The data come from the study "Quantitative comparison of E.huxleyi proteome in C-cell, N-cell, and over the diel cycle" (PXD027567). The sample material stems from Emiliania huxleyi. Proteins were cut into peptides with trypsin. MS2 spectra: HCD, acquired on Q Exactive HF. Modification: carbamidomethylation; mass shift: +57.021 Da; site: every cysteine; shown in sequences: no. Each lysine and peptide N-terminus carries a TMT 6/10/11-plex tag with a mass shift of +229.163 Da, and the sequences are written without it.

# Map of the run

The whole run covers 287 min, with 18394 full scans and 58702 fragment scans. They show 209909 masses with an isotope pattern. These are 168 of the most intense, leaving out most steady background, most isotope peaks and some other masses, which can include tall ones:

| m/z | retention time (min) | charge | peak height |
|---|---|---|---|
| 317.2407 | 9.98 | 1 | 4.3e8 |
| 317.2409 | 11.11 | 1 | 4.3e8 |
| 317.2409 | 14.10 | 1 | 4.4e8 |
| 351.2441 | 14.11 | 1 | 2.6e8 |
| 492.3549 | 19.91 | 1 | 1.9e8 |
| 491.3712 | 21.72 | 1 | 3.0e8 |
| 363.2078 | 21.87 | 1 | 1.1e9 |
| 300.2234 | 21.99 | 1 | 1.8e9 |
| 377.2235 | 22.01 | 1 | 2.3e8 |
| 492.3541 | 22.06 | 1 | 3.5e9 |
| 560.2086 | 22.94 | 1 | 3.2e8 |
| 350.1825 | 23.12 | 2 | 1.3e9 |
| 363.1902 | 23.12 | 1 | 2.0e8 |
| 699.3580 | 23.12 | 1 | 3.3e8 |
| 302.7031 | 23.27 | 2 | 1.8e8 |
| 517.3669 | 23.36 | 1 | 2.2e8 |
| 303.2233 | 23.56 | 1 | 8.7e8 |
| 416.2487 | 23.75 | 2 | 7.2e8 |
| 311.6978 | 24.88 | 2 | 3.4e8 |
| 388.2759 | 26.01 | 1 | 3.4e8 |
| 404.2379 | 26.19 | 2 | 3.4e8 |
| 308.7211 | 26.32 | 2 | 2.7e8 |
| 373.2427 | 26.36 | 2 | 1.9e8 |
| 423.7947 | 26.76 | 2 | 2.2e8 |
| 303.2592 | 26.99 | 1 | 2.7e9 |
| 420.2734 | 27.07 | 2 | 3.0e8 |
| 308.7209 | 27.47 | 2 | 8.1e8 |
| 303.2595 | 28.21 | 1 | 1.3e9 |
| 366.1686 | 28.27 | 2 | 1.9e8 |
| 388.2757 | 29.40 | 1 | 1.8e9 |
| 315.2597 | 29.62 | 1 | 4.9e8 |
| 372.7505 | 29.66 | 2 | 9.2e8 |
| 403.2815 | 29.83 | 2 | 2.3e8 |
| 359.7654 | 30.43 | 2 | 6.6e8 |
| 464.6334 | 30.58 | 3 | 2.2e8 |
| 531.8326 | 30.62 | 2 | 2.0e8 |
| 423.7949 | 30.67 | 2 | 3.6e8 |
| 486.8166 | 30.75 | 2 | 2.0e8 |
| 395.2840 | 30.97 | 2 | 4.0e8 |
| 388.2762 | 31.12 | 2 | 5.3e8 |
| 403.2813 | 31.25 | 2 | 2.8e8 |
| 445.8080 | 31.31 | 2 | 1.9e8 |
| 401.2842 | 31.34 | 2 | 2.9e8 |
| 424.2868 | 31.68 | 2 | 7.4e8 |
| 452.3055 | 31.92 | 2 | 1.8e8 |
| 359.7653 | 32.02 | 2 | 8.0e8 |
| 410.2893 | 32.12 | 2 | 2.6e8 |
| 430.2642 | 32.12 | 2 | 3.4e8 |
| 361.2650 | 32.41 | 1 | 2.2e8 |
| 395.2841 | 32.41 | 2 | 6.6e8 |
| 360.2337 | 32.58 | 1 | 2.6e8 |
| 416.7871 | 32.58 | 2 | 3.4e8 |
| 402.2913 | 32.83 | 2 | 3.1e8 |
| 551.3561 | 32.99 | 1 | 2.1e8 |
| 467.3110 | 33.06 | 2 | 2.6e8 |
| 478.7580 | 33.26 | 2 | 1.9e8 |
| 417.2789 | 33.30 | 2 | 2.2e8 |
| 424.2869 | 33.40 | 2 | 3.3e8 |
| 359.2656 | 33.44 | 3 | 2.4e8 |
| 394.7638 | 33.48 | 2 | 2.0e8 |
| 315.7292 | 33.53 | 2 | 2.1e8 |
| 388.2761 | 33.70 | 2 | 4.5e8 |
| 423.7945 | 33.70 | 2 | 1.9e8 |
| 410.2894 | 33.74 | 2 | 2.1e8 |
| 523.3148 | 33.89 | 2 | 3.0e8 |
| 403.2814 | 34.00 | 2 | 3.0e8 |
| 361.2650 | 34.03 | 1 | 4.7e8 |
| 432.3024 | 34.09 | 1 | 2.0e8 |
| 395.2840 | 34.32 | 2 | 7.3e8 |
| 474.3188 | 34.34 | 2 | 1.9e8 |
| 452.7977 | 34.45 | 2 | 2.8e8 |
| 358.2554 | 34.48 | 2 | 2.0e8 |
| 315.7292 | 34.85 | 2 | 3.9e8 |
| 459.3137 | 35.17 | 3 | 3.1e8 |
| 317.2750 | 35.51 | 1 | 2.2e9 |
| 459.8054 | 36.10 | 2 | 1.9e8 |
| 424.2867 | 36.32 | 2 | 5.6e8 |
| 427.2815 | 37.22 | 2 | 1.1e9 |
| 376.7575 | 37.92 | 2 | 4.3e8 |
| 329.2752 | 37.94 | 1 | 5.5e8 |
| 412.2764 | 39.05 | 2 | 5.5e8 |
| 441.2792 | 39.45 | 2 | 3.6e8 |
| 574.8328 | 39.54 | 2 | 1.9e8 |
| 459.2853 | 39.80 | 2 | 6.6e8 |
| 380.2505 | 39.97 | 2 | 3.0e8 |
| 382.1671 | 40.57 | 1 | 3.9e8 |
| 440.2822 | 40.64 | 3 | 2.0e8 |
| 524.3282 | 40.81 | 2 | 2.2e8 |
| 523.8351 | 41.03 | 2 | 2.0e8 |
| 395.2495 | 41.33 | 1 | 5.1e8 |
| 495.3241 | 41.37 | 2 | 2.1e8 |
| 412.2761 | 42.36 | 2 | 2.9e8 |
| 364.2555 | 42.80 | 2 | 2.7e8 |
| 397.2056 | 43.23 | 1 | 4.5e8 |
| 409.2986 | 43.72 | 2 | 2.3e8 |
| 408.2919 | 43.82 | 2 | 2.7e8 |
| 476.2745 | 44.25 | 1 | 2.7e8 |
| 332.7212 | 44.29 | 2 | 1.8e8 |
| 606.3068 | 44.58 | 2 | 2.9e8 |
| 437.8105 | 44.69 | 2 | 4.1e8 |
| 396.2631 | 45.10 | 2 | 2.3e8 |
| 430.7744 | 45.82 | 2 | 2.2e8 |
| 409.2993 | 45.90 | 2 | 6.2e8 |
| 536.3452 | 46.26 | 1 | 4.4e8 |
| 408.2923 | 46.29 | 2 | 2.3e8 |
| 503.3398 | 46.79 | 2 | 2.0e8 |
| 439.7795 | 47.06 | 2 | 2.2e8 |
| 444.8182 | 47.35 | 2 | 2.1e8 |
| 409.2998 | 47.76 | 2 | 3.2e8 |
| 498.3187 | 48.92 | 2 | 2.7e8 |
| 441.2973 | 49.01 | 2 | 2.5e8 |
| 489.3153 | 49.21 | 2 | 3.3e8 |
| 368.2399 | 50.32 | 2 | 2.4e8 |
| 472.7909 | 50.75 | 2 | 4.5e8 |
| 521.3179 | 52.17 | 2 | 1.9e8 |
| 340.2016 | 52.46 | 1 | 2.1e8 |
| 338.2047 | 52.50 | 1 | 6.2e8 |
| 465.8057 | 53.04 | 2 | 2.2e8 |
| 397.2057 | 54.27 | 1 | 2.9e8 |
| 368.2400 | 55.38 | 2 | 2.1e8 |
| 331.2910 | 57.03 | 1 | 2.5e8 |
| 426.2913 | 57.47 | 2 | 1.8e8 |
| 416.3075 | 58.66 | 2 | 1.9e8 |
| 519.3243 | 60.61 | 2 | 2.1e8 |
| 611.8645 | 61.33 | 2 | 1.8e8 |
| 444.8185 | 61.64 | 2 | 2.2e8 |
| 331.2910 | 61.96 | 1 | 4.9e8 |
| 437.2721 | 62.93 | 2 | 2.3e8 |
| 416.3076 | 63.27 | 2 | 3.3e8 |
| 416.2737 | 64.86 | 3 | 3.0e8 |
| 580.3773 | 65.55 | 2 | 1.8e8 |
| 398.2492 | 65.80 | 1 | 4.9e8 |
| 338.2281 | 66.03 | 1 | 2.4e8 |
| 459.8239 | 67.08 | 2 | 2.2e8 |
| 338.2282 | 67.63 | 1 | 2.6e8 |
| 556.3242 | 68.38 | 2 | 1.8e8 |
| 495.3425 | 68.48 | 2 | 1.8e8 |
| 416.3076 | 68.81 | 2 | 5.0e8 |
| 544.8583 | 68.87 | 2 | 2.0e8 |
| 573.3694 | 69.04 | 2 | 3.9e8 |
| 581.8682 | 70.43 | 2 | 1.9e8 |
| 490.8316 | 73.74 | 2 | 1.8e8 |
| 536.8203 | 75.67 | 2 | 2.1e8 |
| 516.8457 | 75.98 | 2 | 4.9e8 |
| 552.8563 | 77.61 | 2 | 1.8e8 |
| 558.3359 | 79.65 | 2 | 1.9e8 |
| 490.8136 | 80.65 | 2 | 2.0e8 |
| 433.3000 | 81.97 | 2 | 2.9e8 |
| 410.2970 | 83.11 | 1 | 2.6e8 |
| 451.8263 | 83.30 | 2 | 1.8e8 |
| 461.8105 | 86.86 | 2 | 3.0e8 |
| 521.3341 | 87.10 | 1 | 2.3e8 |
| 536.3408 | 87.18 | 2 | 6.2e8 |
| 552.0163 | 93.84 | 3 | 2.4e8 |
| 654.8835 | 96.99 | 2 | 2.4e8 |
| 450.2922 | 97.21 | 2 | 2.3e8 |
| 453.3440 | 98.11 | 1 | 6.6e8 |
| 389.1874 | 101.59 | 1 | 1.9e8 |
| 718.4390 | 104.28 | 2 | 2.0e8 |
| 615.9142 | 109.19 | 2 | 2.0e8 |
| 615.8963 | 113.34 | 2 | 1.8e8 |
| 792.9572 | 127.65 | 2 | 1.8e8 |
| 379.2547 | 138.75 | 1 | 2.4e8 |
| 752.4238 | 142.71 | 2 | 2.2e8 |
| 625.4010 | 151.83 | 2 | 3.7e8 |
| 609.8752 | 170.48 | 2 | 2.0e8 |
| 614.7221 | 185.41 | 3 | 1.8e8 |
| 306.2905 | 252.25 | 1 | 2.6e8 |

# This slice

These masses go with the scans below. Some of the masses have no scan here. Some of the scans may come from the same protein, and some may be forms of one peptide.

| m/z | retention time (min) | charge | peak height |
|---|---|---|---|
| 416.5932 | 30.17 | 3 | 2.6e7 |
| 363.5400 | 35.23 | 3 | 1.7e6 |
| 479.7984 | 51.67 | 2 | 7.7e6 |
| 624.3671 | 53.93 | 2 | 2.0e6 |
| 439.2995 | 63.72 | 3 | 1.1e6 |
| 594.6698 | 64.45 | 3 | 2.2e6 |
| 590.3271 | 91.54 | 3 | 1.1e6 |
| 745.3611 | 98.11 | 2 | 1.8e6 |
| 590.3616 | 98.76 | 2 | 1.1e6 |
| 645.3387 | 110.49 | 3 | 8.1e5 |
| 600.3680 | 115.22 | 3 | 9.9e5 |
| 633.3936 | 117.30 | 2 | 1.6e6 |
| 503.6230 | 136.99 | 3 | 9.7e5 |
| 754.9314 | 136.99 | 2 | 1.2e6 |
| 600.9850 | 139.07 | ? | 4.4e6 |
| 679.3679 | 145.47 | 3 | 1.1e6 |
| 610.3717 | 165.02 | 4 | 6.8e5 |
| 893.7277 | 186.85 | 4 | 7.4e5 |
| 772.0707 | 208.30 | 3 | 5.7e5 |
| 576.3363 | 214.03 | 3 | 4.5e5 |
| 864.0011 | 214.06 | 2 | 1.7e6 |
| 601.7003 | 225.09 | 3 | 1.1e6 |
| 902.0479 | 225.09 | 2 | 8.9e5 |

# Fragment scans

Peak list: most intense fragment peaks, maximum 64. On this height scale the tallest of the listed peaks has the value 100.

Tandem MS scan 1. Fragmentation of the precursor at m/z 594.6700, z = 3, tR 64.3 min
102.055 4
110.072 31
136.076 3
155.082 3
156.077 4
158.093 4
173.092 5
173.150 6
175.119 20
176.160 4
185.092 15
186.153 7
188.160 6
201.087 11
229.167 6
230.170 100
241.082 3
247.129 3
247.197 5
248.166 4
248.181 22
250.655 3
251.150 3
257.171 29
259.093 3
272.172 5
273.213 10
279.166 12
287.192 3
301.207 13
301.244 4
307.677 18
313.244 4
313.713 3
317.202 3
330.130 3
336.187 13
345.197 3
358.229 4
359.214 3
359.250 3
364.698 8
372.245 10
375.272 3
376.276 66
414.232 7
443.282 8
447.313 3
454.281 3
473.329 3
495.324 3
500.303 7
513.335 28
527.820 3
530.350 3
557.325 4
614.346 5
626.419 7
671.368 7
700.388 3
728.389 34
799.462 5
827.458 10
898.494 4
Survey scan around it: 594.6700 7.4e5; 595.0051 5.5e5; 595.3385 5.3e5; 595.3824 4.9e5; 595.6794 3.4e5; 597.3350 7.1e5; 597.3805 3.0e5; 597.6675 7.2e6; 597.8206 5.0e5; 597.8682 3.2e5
Best candidate: AAAGGGGGVAEELHK (very strong)
Protein: methionine--tRNA ligase (EMIHUDRAFT_417170, R1B615)
Labelled peaks:
  102.055 Imm-E
  110.072 Imm-H
  173.092 int(AE-CO)
  201.087 int(AE)
  230.170 cleaved tag
  241.082 int(EE-H2O)
  251.150 int(LH)
  257.171 y(2)^2+
  259.093 int(EE)
  273.213 a(1)
  301.207 b(1)
  313.713 y(3)^2+
  330.130 int(AEE)
  359.250 y(1)-NH3
  372.245 b(2)
  376.276 y(1)
  443.282 b(3)
  495.324 y(2)-H2O
  500.303 b(4)
  513.335 y(2)
  557.325 b(5)
  614.346 b(6)
  626.419 y(3)
  671.368 b(7)
  728.389 b(8)
  799.462 a(9)
  827.458 b(9)
  898.494 b(10)

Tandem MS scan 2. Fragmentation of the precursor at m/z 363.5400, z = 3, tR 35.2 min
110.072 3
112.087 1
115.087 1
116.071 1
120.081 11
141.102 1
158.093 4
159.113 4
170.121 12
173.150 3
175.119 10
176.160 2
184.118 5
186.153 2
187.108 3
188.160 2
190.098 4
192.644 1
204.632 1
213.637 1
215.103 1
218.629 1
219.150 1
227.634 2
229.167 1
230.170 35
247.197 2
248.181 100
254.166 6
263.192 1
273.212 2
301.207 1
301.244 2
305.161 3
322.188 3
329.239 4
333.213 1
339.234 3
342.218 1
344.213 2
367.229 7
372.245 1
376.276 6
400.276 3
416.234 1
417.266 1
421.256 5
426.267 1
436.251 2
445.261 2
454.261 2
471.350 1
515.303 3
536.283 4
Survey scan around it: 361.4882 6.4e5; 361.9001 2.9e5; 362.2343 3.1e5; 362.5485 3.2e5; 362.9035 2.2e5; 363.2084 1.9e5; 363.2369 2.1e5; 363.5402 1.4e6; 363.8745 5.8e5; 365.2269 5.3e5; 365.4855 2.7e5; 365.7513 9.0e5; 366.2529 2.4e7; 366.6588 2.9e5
Best candidate: HSVDVFR (very strong)
Protein: methionine--tRNA ligase (EMIHUDRAFT_417170, R1B615)
Labelled peaks:
  110.072 Imm-H
  112.087 Imm-R-NH3
  120.081 Imm-F
  158.093 y(1)-NH3
  175.119 y(1)
  184.118 b(1)^2+
  218.629 b(2)-H2O^2+
  227.634 b(2)^2+
  230.170 cleaved tag
  305.161 y(2)-NH3
  322.188 y(2)
  339.234 a(1)
  367.229 b(1)
  421.256 y(3)
  426.267 a(2)
  436.251 b(2)-H2O
  454.261 b(2)
  536.283 y(4)

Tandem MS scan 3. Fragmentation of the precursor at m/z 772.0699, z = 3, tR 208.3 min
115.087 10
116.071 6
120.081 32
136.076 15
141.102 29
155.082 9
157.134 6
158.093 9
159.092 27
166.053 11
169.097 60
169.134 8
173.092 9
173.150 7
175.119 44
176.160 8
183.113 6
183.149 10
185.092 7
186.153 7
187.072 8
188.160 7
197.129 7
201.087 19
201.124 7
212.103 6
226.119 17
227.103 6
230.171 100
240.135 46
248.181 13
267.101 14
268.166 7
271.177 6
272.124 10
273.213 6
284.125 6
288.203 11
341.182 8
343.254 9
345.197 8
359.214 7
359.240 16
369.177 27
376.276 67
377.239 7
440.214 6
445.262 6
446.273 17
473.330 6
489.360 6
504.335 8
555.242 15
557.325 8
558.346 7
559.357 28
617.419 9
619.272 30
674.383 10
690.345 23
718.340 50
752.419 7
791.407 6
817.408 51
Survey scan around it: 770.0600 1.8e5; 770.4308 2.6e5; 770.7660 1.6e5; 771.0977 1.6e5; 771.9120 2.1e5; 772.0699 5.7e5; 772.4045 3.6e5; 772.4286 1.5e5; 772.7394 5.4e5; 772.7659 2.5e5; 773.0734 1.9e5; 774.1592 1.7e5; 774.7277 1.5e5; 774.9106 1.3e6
Best candidate: DCGGVVPAAEADAVVDLSALR (very strong)
Protein: methionine--tRNA ligase (EMIHUDRAFT_417170, R1B615)
Labelled peaks:
  158.093 y(1)-NH3
  175.119 y(1)
  230.171 cleaved tag
  240.135 int(PAA)
  268.166 int(VPA)
  271.177 y(2)-NH3
  272.124 int(AAE)
  288.203 y(2)
  345.197 b(1)
  359.240 y(3)
  369.177 int(PAAE)
  440.214 int(PAAEA)
  446.273 y(4)
  555.242 int(PAAEAD)
  559.357 y(5)
  619.272 b(4)
  674.383 y(6)
  690.345 a(5)
  718.340 b(5)
  817.408 b(6)

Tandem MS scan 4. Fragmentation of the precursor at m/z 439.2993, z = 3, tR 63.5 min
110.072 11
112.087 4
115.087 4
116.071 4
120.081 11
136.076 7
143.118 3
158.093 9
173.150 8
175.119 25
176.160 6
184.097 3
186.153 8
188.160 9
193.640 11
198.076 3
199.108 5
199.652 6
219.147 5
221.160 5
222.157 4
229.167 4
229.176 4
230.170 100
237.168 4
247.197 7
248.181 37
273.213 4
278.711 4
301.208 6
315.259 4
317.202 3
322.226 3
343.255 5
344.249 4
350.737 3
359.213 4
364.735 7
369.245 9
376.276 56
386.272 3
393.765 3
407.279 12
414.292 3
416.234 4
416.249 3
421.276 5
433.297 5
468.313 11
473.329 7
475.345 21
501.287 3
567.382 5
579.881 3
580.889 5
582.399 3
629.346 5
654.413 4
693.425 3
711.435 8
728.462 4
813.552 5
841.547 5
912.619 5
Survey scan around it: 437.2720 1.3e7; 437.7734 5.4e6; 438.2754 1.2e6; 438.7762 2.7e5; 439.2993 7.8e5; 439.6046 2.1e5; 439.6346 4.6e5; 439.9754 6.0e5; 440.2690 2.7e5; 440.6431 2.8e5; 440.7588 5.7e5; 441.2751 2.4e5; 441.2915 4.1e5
Best candidate: RVVSGLVK (strong)
Protein: methionine--tRNA ligase (EMIHUDRAFT_417170, R1B615)
Labelled peaks:
  112.087 Imm-R-NH3
  193.640 b(1)^2+
  230.170 cleaved tag
  364.735 b(5)^2+
  376.276 y(1)
  386.272 b(1)
  421.276 b(6)^2+
  433.297 precursor-H2O^3+
  468.313 b(2)-NH3
  475.345 y(2)
  567.382 b(3)-NH3
  654.413 b(4)-NH3
  711.435 b(5)-NH3
  728.462 b(5)
  813.552 a(6)
  841.547 b(6)

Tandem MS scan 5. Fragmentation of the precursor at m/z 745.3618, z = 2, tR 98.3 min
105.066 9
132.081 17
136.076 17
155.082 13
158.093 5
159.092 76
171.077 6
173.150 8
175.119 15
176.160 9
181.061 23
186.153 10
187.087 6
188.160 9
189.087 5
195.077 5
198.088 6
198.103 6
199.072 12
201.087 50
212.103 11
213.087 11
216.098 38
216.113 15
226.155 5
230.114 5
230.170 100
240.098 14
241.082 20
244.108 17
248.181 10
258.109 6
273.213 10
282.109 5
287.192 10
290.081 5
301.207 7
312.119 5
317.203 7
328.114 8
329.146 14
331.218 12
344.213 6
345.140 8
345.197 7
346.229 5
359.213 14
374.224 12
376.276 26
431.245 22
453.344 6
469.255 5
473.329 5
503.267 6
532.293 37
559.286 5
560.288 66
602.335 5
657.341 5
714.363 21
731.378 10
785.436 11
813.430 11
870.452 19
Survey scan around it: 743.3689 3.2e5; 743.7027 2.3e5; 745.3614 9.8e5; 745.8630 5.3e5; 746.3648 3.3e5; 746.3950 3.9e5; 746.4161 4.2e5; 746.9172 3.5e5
Best candidate: GSGEPGVGWSQEA (strong)
Protein: Cation/H+ exchanger domain-containing protein (EMIHUDRAFT_421357, R1CTX7)
Labelled peaks:
  159.092 Imm-W
  201.087 y(2)-H2O
  230.170 cleaved tag
  287.192 b(1)
  329.146 y(3)-H2O
  345.140 int(SQE)
  346.229 a(2)
  374.224 b(2)
  431.245 b(3)
  532.293 a(4)
  560.288 b(4)
  657.341 b(5)
  714.363 b(6)
  785.436 a(7)
  813.430 b(7)
  870.452 b(8)

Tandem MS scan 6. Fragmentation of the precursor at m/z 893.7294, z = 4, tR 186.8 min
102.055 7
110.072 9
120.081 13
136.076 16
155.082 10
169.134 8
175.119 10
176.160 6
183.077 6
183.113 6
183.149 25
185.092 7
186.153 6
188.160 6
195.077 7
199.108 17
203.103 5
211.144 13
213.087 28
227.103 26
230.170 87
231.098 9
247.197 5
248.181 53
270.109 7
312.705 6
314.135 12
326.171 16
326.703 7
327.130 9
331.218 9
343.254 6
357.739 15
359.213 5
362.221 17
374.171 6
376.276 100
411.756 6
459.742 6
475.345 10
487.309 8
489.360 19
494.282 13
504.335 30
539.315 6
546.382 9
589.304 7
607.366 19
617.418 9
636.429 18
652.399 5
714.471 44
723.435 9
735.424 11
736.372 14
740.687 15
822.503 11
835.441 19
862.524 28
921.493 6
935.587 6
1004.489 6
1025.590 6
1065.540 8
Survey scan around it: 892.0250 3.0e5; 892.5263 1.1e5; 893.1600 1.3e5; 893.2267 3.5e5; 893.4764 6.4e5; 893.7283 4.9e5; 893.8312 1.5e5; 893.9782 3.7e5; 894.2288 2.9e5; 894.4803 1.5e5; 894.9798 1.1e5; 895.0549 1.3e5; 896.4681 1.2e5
Best candidate: EETFVTETEAQASEYKDPVSGVPLQK as its M+2 isotope (strong)
Protein: methionine--tRNA ligase (EMIHUDRAFT_417170, R1B615)
Labelled peaks:
  102.055 Imm-E
  120.081 Imm-F
  136.076 Imm-Y
  230.170 cleaved tag
  331.218 a(1)
  357.739 y(4)^2+
  359.213 b(1)
  376.276 y(1)
  487.309 y(2)-NH3
  504.335 y(2)
  589.304 b(3)
  617.418 y(3)
  714.471 y(4)
  736.372 b(4)
  835.441 b(5)
  1065.540 b(7)

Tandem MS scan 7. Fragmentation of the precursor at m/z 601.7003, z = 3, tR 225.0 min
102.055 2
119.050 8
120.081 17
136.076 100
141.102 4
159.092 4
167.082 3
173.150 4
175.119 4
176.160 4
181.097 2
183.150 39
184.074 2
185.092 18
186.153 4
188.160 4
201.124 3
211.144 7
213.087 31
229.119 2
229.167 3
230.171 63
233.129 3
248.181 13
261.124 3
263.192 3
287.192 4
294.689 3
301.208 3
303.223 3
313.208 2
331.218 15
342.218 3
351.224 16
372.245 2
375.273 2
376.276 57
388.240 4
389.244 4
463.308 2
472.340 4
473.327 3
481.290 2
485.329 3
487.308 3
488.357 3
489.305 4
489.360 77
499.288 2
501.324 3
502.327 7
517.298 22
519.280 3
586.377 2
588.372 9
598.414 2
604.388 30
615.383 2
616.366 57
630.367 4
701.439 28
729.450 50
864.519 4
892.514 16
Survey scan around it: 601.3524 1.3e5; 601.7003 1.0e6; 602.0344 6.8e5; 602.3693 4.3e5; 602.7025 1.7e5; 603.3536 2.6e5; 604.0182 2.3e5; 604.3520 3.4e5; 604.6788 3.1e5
Best candidate: TWVLYPIPDLK (very strong)
Protein: Uncharacterized protein (EMIHUDRAFT_441330, R1DGL9)
Labelled peaks:
  136.076 Imm-Y
  159.092 Imm-W
  183.150 int(PI-CO)
  185.092 int(PD-CO)
  201.124 int(DL-CO)
  211.144 int(PI)
  213.087 int(PD)
  229.119 int(DL)
  230.171 cleaved tag
  233.129 int(YP-CO)
  261.124 int(YP)
  303.223 a(1)
  331.218 b(1)
  342.218 y(4)-H2O^2+
  351.224 y(4)^2+
  376.276 y(1)
  489.305 a(2)
  489.360 y(2)
  499.288 b(2)-H2O
  517.298 b(2)
  586.377 y(3)-H2O
  588.372 a(3)
  604.388 y(3)
  616.366 b(3)
  701.439 y(4)
  729.450 b(4)
  864.519 a(5)
  892.514 b(5)

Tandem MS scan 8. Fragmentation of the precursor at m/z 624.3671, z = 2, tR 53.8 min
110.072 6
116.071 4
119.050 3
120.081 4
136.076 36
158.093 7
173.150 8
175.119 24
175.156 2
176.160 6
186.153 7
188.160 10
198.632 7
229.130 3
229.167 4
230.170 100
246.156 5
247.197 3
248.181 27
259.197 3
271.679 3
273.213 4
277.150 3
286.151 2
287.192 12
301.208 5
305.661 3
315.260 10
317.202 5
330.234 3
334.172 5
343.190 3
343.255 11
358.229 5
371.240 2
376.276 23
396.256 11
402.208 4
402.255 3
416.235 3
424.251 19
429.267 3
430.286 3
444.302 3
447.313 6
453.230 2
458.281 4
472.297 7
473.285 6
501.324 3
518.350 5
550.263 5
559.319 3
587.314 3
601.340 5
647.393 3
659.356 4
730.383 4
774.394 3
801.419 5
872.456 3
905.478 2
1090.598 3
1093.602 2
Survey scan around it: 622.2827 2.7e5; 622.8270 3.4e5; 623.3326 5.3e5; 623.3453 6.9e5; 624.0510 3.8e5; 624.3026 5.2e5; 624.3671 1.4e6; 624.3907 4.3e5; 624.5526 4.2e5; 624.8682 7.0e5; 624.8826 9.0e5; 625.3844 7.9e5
Best candidate: LEEEAAK (very strong)
Protein: methionine--tRNA ligase (EMIHUDRAFT_417170, R1B615)
Labelled peaks:
  230.170 cleaved tag
  315.260 a(1)
  343.255 b(1)
  376.276 y(1)
  430.286 y(2)-NH3
  444.302 a(2)
  447.313 y(2)
  472.297 b(2)
  501.324 y(3)-NH3
  518.350 y(3)
  601.340 b(3)
  647.393 y(4)
  730.383 b(4)
  801.419 b(5)
  872.456 b(6)
  905.478 y(6)

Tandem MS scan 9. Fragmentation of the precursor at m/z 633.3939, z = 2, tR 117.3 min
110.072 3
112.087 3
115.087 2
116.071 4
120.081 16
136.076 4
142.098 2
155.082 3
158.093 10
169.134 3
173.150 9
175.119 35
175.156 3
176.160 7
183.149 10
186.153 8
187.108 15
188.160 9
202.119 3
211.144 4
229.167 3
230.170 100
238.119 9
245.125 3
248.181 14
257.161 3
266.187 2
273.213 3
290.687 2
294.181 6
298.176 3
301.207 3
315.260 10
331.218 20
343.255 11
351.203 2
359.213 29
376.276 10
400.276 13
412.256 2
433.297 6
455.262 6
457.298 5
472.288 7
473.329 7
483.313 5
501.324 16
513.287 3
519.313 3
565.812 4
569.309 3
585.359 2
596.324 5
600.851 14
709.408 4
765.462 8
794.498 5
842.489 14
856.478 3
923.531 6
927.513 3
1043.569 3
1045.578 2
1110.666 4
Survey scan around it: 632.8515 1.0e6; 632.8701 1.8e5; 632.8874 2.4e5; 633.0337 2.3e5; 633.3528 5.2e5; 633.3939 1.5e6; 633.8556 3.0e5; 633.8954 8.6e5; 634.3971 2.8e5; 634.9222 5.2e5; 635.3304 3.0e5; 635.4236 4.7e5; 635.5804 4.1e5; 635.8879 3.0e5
Best candidate: LGTPPVPISR (moderate)
Protein: a variant or close relative of methionine--tRNA ligase (EMIHUDRAFT_417170, R1B615), if the peptide is right
Labelled peaks:
  112.087 Imm-R-NH3
  158.093 y(1)-NH3
  175.119 y(1)
  230.170 cleaved tag
  245.125 y(2)-NH3
  294.181 int(PPV)
  298.176 int(PIS)
  315.260 a(1)
  343.255 b(1)
  400.276 b(2)
  455.262 y(4)-NH3
  472.288 y(4)
  473.329 a(3)
  483.313 b(3)-H2O
  501.324 b(3)
  765.462 y(7)
  794.498 b(6)
  923.531 y(9)

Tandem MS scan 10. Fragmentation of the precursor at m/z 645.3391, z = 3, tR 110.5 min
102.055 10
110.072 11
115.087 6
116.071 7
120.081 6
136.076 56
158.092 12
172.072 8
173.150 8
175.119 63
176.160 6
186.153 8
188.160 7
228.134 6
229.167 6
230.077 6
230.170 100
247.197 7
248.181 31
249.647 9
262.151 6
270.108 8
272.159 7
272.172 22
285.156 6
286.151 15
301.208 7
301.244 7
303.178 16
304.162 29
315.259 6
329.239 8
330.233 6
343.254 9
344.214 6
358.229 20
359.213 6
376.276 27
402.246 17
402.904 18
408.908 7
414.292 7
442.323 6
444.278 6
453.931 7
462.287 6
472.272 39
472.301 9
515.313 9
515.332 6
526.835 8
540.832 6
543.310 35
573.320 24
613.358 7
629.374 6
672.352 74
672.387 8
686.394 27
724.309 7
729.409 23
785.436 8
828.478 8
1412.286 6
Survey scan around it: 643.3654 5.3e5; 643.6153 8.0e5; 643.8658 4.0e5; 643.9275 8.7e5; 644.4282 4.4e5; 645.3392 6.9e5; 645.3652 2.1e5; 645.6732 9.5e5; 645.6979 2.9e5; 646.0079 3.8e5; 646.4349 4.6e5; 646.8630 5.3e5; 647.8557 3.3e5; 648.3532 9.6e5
Best candidate: QNAELADNYGNLVQR (very strong)
Protein: methionine--tRNA ligase (EMIHUDRAFT_417170, R1B615)
Labelled peaks:
  102.055 Imm-E
  136.076 Imm-Y
  158.092 y(1)-NH3
  172.072 int(GN)
  175.119 y(1)
  228.134 int(NL)
  230.077 int(DN)
  230.170 cleaved tag
  285.156 int(GNL)
  286.151 y(2)-NH3
  303.178 y(2)
  330.233 a(1)
  358.229 b(1)
  402.246 y(3)
  444.278 a(2)
  472.272 b(2)
  515.313 a(3)
  515.332 y(4)
  543.310 b(3)
  629.374 y(5)
  672.352 b(4)
  686.394 y(6)
  785.436 b(5)

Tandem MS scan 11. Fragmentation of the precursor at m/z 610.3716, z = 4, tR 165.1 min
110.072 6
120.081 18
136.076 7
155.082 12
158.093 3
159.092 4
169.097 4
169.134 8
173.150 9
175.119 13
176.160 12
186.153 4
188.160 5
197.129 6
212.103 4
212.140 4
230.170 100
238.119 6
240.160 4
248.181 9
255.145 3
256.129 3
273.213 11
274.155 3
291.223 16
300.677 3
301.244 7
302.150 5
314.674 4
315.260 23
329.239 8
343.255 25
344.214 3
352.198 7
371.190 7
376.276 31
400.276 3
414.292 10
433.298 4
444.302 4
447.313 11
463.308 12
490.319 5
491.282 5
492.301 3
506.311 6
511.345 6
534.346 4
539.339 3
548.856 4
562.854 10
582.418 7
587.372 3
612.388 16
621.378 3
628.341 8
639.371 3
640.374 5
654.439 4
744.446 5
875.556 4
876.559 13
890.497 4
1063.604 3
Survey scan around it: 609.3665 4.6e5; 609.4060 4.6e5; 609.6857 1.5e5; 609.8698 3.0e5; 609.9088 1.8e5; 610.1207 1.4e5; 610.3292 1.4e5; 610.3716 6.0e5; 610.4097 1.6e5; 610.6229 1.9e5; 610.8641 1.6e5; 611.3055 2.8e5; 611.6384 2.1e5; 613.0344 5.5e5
Best candidate: LRPTLSNLVPGTPVAASASK as its M+1 isotope (strong)
Protein: methionine--tRNA ligase (EMIHUDRAFT_417170, R1B615)
Labelled peaks:
  230.170 cleaved tag
  238.119 int(PGT-H2O)
  256.129 int(PGT)
  315.260 a(1)
  343.255 b(1)
  376.276 y(1)
  463.308 y(2)
  506.311 b(7)^2+
  534.346 y(3)
  562.854 b(8)^2+
  612.388 b(9)^2+
  621.378 y(4)

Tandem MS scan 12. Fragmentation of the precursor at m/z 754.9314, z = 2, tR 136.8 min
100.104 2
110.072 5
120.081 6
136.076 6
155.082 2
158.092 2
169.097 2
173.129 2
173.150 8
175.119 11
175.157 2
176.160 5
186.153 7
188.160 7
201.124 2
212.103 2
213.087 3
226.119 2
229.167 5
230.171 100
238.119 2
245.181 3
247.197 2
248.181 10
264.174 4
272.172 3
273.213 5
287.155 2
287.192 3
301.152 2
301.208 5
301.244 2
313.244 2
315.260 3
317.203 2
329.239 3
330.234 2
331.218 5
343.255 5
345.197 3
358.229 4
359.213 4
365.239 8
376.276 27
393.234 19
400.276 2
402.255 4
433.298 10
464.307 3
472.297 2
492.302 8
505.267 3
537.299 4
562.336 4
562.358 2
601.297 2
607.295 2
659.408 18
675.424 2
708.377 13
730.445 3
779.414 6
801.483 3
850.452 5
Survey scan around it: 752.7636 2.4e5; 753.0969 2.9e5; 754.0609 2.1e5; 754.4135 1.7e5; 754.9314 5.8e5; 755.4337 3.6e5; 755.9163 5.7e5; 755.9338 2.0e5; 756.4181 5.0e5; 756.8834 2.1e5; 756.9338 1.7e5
Best candidate: YVTDAAPWK (very strong)
Protein: methionine--tRNA ligase (EMIHUDRAFT_417170, R1B615)
Labelled peaks:
  136.076 Imm-Y
  230.171 cleaved tag
  365.239 a(1)
  376.276 y(1)
  393.234 b(1)
  464.307 a(2)
  492.302 b(2)
  562.358 y(2)
  659.408 y(3)
  708.377 b(4)
  730.445 y(4)
  779.414 b(5)
  801.483 y(5)
  850.452 b(6)

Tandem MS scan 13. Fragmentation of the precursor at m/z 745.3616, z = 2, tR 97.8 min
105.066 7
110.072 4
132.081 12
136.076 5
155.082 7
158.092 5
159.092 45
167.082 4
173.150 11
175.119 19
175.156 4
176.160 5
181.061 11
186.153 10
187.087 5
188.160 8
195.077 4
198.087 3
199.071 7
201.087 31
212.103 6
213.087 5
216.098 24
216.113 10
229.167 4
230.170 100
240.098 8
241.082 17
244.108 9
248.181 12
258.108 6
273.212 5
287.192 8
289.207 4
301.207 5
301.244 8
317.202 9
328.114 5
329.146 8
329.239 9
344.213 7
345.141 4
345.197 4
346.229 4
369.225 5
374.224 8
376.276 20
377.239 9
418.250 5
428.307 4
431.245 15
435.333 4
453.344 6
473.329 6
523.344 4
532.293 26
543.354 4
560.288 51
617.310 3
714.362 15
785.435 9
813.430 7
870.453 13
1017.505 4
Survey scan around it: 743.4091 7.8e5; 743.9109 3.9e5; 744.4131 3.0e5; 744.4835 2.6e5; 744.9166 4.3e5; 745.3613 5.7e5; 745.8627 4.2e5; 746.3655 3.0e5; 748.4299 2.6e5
The same precursor as scan 5. The peaks in common include that scan's b(1), b(2), b(3), b(4), b(6), b(7) and b(8).
Best candidate: GSGEPGVGWSQEA (moderate)
Protein: Cation/H+ exchanger domain-containing protein (EMIHUDRAFT_421357, R1CTX7), if the peptide is right
Labelled peaks:
  159.092 Imm-W
  201.087 y(2)-H2O
  230.170 cleaved tag
  287.192 b(1)
  329.146 y(3)-H2O
  345.141 int(SQE)
  346.229 a(2)
  374.224 b(2)
  431.245 b(3)
  532.293 a(4)
  560.288 b(4)
  714.362 b(6)
  785.435 a(7)
  813.430 b(7)
  870.453 b(8)

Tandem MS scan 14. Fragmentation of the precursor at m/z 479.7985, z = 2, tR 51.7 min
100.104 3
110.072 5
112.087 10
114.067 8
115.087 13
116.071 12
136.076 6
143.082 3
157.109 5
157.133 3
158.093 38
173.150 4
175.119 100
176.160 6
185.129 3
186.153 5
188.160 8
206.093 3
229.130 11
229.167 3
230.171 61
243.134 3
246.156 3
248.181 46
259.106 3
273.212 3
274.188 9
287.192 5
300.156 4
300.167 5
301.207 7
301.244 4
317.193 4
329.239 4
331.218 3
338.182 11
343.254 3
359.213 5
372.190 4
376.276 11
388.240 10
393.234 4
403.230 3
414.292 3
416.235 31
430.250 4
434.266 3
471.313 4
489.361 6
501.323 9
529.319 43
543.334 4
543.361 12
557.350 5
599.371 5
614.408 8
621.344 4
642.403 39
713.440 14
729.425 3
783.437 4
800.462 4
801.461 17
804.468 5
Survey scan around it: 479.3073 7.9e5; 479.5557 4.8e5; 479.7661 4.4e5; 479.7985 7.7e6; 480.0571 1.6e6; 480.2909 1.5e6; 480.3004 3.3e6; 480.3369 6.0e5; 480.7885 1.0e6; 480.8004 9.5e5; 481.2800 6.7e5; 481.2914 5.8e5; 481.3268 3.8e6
Best candidate: ADLLAAR (weak); DALLAAR (very weak); DALIAAR (very weak)
Labelled peaks under the best match:
  112.087 Imm-R-NH3
  115.087 int(AA-CO)
  143.082 int(AA)
  157.109 y(1)-H2O
  157.133 int(LA-CO)
  158.093 y(1)-NH3
  175.119 y(1)
  185.129 int(LA)
  229.130 y(2)-NH3
  230.171 cleaved tag
  246.156 y(2)
  273.212 a(1)
  300.167 y(3)-NH3
  301.207 b(1)
  317.193 y(3)
  388.240 a(2)
  416.235 b(2)
  501.323 a(3)
  529.319 b(3)
  543.361 y(5)
  614.408 a(4)
  642.403 b(4)
  713.440 b(5)

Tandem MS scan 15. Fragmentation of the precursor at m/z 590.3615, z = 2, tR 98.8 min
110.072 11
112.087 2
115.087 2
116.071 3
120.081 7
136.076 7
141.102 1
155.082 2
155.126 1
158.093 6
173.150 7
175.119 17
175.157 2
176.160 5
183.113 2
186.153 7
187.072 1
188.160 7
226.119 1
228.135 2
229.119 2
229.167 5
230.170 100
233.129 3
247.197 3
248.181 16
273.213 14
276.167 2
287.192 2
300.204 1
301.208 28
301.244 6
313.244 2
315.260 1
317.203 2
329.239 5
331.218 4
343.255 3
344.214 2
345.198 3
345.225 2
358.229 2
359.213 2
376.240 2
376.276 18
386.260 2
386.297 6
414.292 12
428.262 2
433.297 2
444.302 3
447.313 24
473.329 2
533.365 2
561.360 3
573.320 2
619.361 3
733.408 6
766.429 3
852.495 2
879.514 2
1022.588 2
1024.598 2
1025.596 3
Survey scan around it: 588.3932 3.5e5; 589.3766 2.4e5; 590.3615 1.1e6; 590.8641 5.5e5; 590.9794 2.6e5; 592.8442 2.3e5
Best candidate: ALGFDAK (moderate); ALFGDAK (very weak)
Two adjacent residues could be the other way round.
Protein: Phospholipid-transporting ATPase (EMIHUDRAFT_213815, R1DBY2), if the peptide is right
Labelled peaks under the best match:
  120.081 Imm-F
  230.170 cleaved tag
  273.213 a(1)
  301.208 b(1)
  376.276 y(1)
  386.297 a(2)
  414.292 b(2)
  447.313 y(2)
  733.408 b(5)
  766.429 y(5)
  879.514 y(6)

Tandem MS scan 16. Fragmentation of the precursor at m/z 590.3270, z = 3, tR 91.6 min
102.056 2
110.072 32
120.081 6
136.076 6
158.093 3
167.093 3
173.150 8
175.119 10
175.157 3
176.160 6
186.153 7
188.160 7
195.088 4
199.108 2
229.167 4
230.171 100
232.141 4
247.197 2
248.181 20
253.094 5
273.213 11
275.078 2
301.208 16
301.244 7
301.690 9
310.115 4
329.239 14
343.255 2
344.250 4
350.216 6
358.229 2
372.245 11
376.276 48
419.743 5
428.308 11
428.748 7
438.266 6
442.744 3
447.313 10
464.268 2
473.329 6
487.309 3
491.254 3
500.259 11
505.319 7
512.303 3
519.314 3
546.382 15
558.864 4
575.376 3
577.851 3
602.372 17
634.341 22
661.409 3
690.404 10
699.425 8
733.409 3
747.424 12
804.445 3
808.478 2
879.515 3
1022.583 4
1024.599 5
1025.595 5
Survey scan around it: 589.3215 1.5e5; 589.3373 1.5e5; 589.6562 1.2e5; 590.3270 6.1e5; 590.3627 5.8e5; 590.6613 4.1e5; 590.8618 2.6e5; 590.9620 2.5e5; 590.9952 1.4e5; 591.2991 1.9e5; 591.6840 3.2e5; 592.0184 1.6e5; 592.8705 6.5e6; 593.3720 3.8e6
Best candidate: VVFDGHDAPPEK (very strong)
Protein: methionine--tRNA ligase (EMIHUDRAFT_417170, R1B615)
Labelled peaks:
  102.056 Imm-E
  110.072 Imm-H
  120.081 Imm-F
  230.171 cleaved tag
  301.244 a(1)
  301.690 y(3)^2+
  310.115 int(DGH)
  329.239 b(1)
  350.216 y(4)^2+
  376.276 y(1)
  428.308 b(2)
  442.744 b(6)^2+
  487.309 y(2)-H2O
  491.254 b(7)-H2O^2+
  500.259 b(7)^2+
  505.319 y(2)
  575.376 b(3)
  602.372 y(3)
  690.404 b(4)
  699.425 y(4)
  747.424 b(5)

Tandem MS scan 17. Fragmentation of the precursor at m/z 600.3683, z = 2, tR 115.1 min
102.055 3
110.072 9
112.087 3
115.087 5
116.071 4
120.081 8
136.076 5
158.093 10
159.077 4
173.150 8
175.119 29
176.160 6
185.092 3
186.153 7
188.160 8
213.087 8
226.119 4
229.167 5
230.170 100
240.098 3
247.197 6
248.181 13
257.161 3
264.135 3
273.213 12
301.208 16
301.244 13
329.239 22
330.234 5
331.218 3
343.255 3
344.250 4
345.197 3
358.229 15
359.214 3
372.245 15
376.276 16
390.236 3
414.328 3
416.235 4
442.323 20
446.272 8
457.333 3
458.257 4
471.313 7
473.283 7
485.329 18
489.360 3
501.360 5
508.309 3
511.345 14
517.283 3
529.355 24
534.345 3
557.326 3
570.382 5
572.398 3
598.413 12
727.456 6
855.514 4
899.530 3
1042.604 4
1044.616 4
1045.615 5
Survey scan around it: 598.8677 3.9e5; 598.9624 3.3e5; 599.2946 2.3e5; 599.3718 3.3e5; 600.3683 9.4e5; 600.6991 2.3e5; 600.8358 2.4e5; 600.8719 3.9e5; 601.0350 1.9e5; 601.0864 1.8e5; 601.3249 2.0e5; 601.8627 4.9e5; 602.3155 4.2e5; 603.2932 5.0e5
Best candidate: AALLEQAVR (moderate)
Protein: inosine/xanthosine triphosphatase (EHUX00137_LOCUS18202, A0A6V2R9R8), if the peptide is right
Labelled peaks:
  102.055 Imm-E
  112.087 Imm-R-NH3
  158.093 y(1)-NH3
  175.119 y(1)
  230.170 cleaved tag
  257.161 y(2)-NH3
  273.213 a(1)
  301.208 b(1)
  344.250 a(2)
  372.245 b(2)
  457.333 a(3)
  473.283 y(4)
  485.329 b(3)
  598.413 b(4)
  727.456 b(5)
  855.514 b(6)
  899.530 y(8)

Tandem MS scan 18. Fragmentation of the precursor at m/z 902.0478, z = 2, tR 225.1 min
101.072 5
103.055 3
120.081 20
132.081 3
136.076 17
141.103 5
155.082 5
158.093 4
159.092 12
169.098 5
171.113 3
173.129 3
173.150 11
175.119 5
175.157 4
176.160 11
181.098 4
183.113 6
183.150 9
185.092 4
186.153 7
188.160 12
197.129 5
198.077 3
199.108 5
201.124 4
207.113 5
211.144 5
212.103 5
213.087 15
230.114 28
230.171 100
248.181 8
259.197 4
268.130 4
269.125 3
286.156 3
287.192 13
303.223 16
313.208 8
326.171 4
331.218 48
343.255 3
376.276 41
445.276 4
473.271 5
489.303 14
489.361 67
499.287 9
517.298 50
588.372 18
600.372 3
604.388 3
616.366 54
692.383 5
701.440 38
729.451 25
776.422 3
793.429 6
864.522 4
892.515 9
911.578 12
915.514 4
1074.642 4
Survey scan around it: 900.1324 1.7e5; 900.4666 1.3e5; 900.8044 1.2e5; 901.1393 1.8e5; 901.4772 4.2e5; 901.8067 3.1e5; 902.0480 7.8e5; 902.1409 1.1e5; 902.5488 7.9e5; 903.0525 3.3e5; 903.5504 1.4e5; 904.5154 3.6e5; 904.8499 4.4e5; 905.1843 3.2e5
The same neutral mass as scan 7, in a different charge state and at about the same time. Shared peaks include that scan's b(2), b(3), b(4), b(5), y(1), y(2), y(3) and y(4).
Best candidate: TWVLYPIPDLK (very strong)
Protein: Uncharacterized protein (EMIHUDRAFT_441330, R1DGL9)
Labelled peaks:
  136.076 Imm-Y
  159.092 Imm-W
  183.150 int(PI-CO)
  185.092 int(PD-CO)
  211.144 int(PI)
  213.087 int(PD)
  230.171 cleaved tag
  286.156 int(WV)
  303.223 a(1)
  326.171 int(IPD)
  331.218 b(1)
  376.276 y(1)
  489.303 a(2)
  489.361 y(2)
  499.287 b(2)-H2O
  517.298 b(2)
  588.372 a(3)
  604.388 y(3)
  616.366 b(3)
  701.440 y(4)
  729.451 b(4)
  864.522 a(5)
  892.515 b(5)
  911.578 y(6)
  1074.642 y(7)

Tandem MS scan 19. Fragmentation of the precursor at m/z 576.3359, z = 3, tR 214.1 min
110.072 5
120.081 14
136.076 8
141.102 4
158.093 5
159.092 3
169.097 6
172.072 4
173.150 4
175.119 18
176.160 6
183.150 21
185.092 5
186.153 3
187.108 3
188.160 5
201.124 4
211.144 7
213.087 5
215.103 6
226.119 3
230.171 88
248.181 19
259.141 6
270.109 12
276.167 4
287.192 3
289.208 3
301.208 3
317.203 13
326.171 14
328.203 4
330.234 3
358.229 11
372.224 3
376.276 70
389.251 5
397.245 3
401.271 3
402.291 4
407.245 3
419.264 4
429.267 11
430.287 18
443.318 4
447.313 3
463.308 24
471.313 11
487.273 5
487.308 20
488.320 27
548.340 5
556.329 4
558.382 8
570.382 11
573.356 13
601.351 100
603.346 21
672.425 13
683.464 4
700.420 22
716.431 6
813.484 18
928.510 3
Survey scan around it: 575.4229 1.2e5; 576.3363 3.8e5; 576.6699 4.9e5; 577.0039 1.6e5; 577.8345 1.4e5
Best candidate: SLGNVVDPLDVLTR (very strong)
Protein: methionine--tRNA ligase (EMIHUDRAFT_417170, R1B615)
Labelled peaks:
  158.093 y(1)-NH3
  175.119 y(1)
  230.171 cleaved tag
  259.141 y(2)-NH3
  276.167 y(2)
  289.208 a(1)
  317.203 b(1)
  326.171 int(DPL)
  372.224 y(3)-NH3
  389.251 y(3)
  402.291 a(2)
  407.245 y(7)^2+
  430.287 b(2)
  487.308 b(3)
  488.320 y(4)
  573.356 a(4)
  601.351 b(4)
  603.346 y(5)
  672.425 a(5)
  700.420 b(5)
  716.431 y(6)
  813.484 y(7)
  928.510 y(8)

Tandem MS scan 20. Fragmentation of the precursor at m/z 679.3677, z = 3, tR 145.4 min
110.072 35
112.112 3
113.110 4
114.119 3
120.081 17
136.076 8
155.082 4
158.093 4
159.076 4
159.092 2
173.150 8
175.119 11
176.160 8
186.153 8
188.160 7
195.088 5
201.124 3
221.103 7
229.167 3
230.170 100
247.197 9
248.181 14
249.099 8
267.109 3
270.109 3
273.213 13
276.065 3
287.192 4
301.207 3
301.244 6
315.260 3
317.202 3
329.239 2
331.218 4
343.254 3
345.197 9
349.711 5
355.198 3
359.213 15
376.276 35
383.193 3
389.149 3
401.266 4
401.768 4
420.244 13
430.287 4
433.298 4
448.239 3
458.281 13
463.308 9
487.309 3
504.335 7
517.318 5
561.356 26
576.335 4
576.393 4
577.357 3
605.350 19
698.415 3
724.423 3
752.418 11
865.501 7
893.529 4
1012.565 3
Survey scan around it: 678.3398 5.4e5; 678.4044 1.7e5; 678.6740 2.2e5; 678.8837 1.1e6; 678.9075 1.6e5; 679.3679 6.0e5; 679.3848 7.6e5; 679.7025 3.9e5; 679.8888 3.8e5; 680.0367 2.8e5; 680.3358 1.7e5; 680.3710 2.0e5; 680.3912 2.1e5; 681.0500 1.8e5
Best candidate: EVFFLTGADEHGQK (very strong)
Protein: methionine--tRNA ligase (EMIHUDRAFT_417170, R1B615)
Labelled peaks:
  110.072 Imm-H
  120.081 Imm-F
  230.170 cleaved tag
  331.218 a(1)
  349.711 y(4)^2+
  359.213 b(1)
  376.276 y(1)
  430.287 a(2)
  458.281 b(2)
  487.309 y(2)-NH3
  504.335 y(2)
  561.356 y(3)
  577.357 a(3)
  605.350 b(3)
  698.415 y(4)
  724.423 a(4)
  752.418 b(4)
  865.501 b(5)

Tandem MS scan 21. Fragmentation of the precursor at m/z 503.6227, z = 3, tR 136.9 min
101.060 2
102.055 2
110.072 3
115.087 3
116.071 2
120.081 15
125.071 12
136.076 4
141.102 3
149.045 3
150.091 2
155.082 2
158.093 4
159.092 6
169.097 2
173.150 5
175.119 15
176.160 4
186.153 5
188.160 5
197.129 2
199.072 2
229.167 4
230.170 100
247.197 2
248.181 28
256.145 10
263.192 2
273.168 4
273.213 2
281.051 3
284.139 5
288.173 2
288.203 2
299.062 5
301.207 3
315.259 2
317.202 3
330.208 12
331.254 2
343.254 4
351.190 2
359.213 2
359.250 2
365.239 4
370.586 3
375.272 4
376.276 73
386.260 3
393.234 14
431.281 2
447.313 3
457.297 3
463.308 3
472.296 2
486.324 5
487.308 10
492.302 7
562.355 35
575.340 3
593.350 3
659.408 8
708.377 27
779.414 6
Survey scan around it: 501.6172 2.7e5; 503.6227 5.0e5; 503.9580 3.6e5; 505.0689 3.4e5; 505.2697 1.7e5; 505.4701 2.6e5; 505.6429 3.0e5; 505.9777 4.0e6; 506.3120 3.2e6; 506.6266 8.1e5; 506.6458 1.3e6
The same neutral mass as scan 12, at another charge and at about the same time. The peaks in common include scan 12's b(1), b(2), b(4), b(5), y(1), y(2) and y(3).
Best candidate: YVTDAAPWK (very strong)
Protein: methionine--tRNA ligase (EMIHUDRAFT_417170, R1B615)
Labelled peaks:
  136.076 Imm-Y
  141.102 int(AP-CO)
  159.092 Imm-W
  169.097 int(AP)
  230.170 cleaved tag
  256.145 int(PW-CO)
  273.168 y(2)-NH3^2+
  284.139 int(PW)
  330.208 y(3)^2+
  359.250 y(1)-NH3
  365.239 a(1)
  376.276 y(1)
  393.234 b(1)
  492.302 b(2)
  562.355 y(2)
  575.340 b(3)-H2O
  593.350 b(3)
  659.408 y(3)
  708.377 b(4)
  779.414 b(5)

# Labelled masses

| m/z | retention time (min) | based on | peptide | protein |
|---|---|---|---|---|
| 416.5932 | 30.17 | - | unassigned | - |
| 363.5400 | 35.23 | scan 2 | HSVDVFR | methionine--tRNA ligase (R1B615) |
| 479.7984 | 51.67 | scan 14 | ADLLAAR (uncertain) | - |
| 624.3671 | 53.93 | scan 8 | LEEEAAK | methionine--tRNA ligase (R1B615) |
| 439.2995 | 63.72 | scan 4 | RVVSGLVK | methionine--tRNA ligase (R1B615) |
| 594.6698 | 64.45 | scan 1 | AAAGGGGGVAEELHK | methionine--tRNA ligase (R1B615) |
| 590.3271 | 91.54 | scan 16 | VVFDGHDAPPEK | methionine--tRNA ligase (R1B615) |
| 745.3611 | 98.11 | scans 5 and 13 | GSGEPGVGWSQEA | Cation/H+ exchanger domain-containing protein (R1CTX7) |
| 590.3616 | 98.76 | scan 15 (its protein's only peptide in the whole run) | ALGFDAK (uncertain) | Phospholipid-transporting ATPase (R1DBY2), if the peptide is right (rests on one peptide) |
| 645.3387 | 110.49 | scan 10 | QNAELADNYGNLVQR | methionine--tRNA ligase (R1B615) |
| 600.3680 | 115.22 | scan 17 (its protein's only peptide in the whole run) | AALLEQAVR (uncertain) | inosine/xanthosine triphosphatase (A0A6V2R9R8), if the peptide is right (rests on one peptide) |
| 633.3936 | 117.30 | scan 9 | LGTPPVPISR (uncertain) | a variant or close relative of methionine--tRNA ligase (R1B615), if the peptide is right |
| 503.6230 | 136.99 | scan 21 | YVTDAAPWK | methionine--tRNA ligase (R1B615) |
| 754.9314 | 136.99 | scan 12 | YVTDAAPWK | methionine--tRNA ligase (R1B615) |
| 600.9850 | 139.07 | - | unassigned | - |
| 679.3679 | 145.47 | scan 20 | EVFFLTGADEHGQK | methionine--tRNA ligase (R1B615) |
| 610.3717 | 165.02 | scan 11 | LRPTLSNLVPGTPVAASASK as its M+1 isotope | methionine--tRNA ligase (R1B615) |
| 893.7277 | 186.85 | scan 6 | EETFVTETEAQASEYKDPVSGVPLQK as its M+2 isotope | methionine--tRNA ligase (R1B615) |
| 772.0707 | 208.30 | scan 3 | DCGGVVPAAEADAVVDLSALR | methionine--tRNA ligase (R1B615) |
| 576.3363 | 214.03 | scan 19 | SLGNVVDPLDVLTR | methionine--tRNA ligase (R1B615) |
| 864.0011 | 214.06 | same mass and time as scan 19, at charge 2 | SLGNVVDPLDVLTR | methionine--tRNA ligase (R1B615) |
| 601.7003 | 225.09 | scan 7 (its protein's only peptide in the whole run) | TWVLYPIPDLK | Uncharacterized protein (R1DGL9) (rests on one peptide) |
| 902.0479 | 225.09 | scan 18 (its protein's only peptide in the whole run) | TWVLYPIPDLK | Uncharacterized protein (R1DGL9) (rests on one peptide) |

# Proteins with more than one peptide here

- Scans 1, 2, 3, 4, 6, 8, 10, 11, 12, 16, 19, 20 and 21: 12 peptides of methionine--tRNA ligase (EMIHUDRAFT_417170, R1B615). These scans cover residues 23-36, 111-136, 281-301, 325-339, 347-367, 396-404, 455-474, 491-497, 519-533, 568-575 and 633-644 of its 693 residues. Scan 9 may belong here too.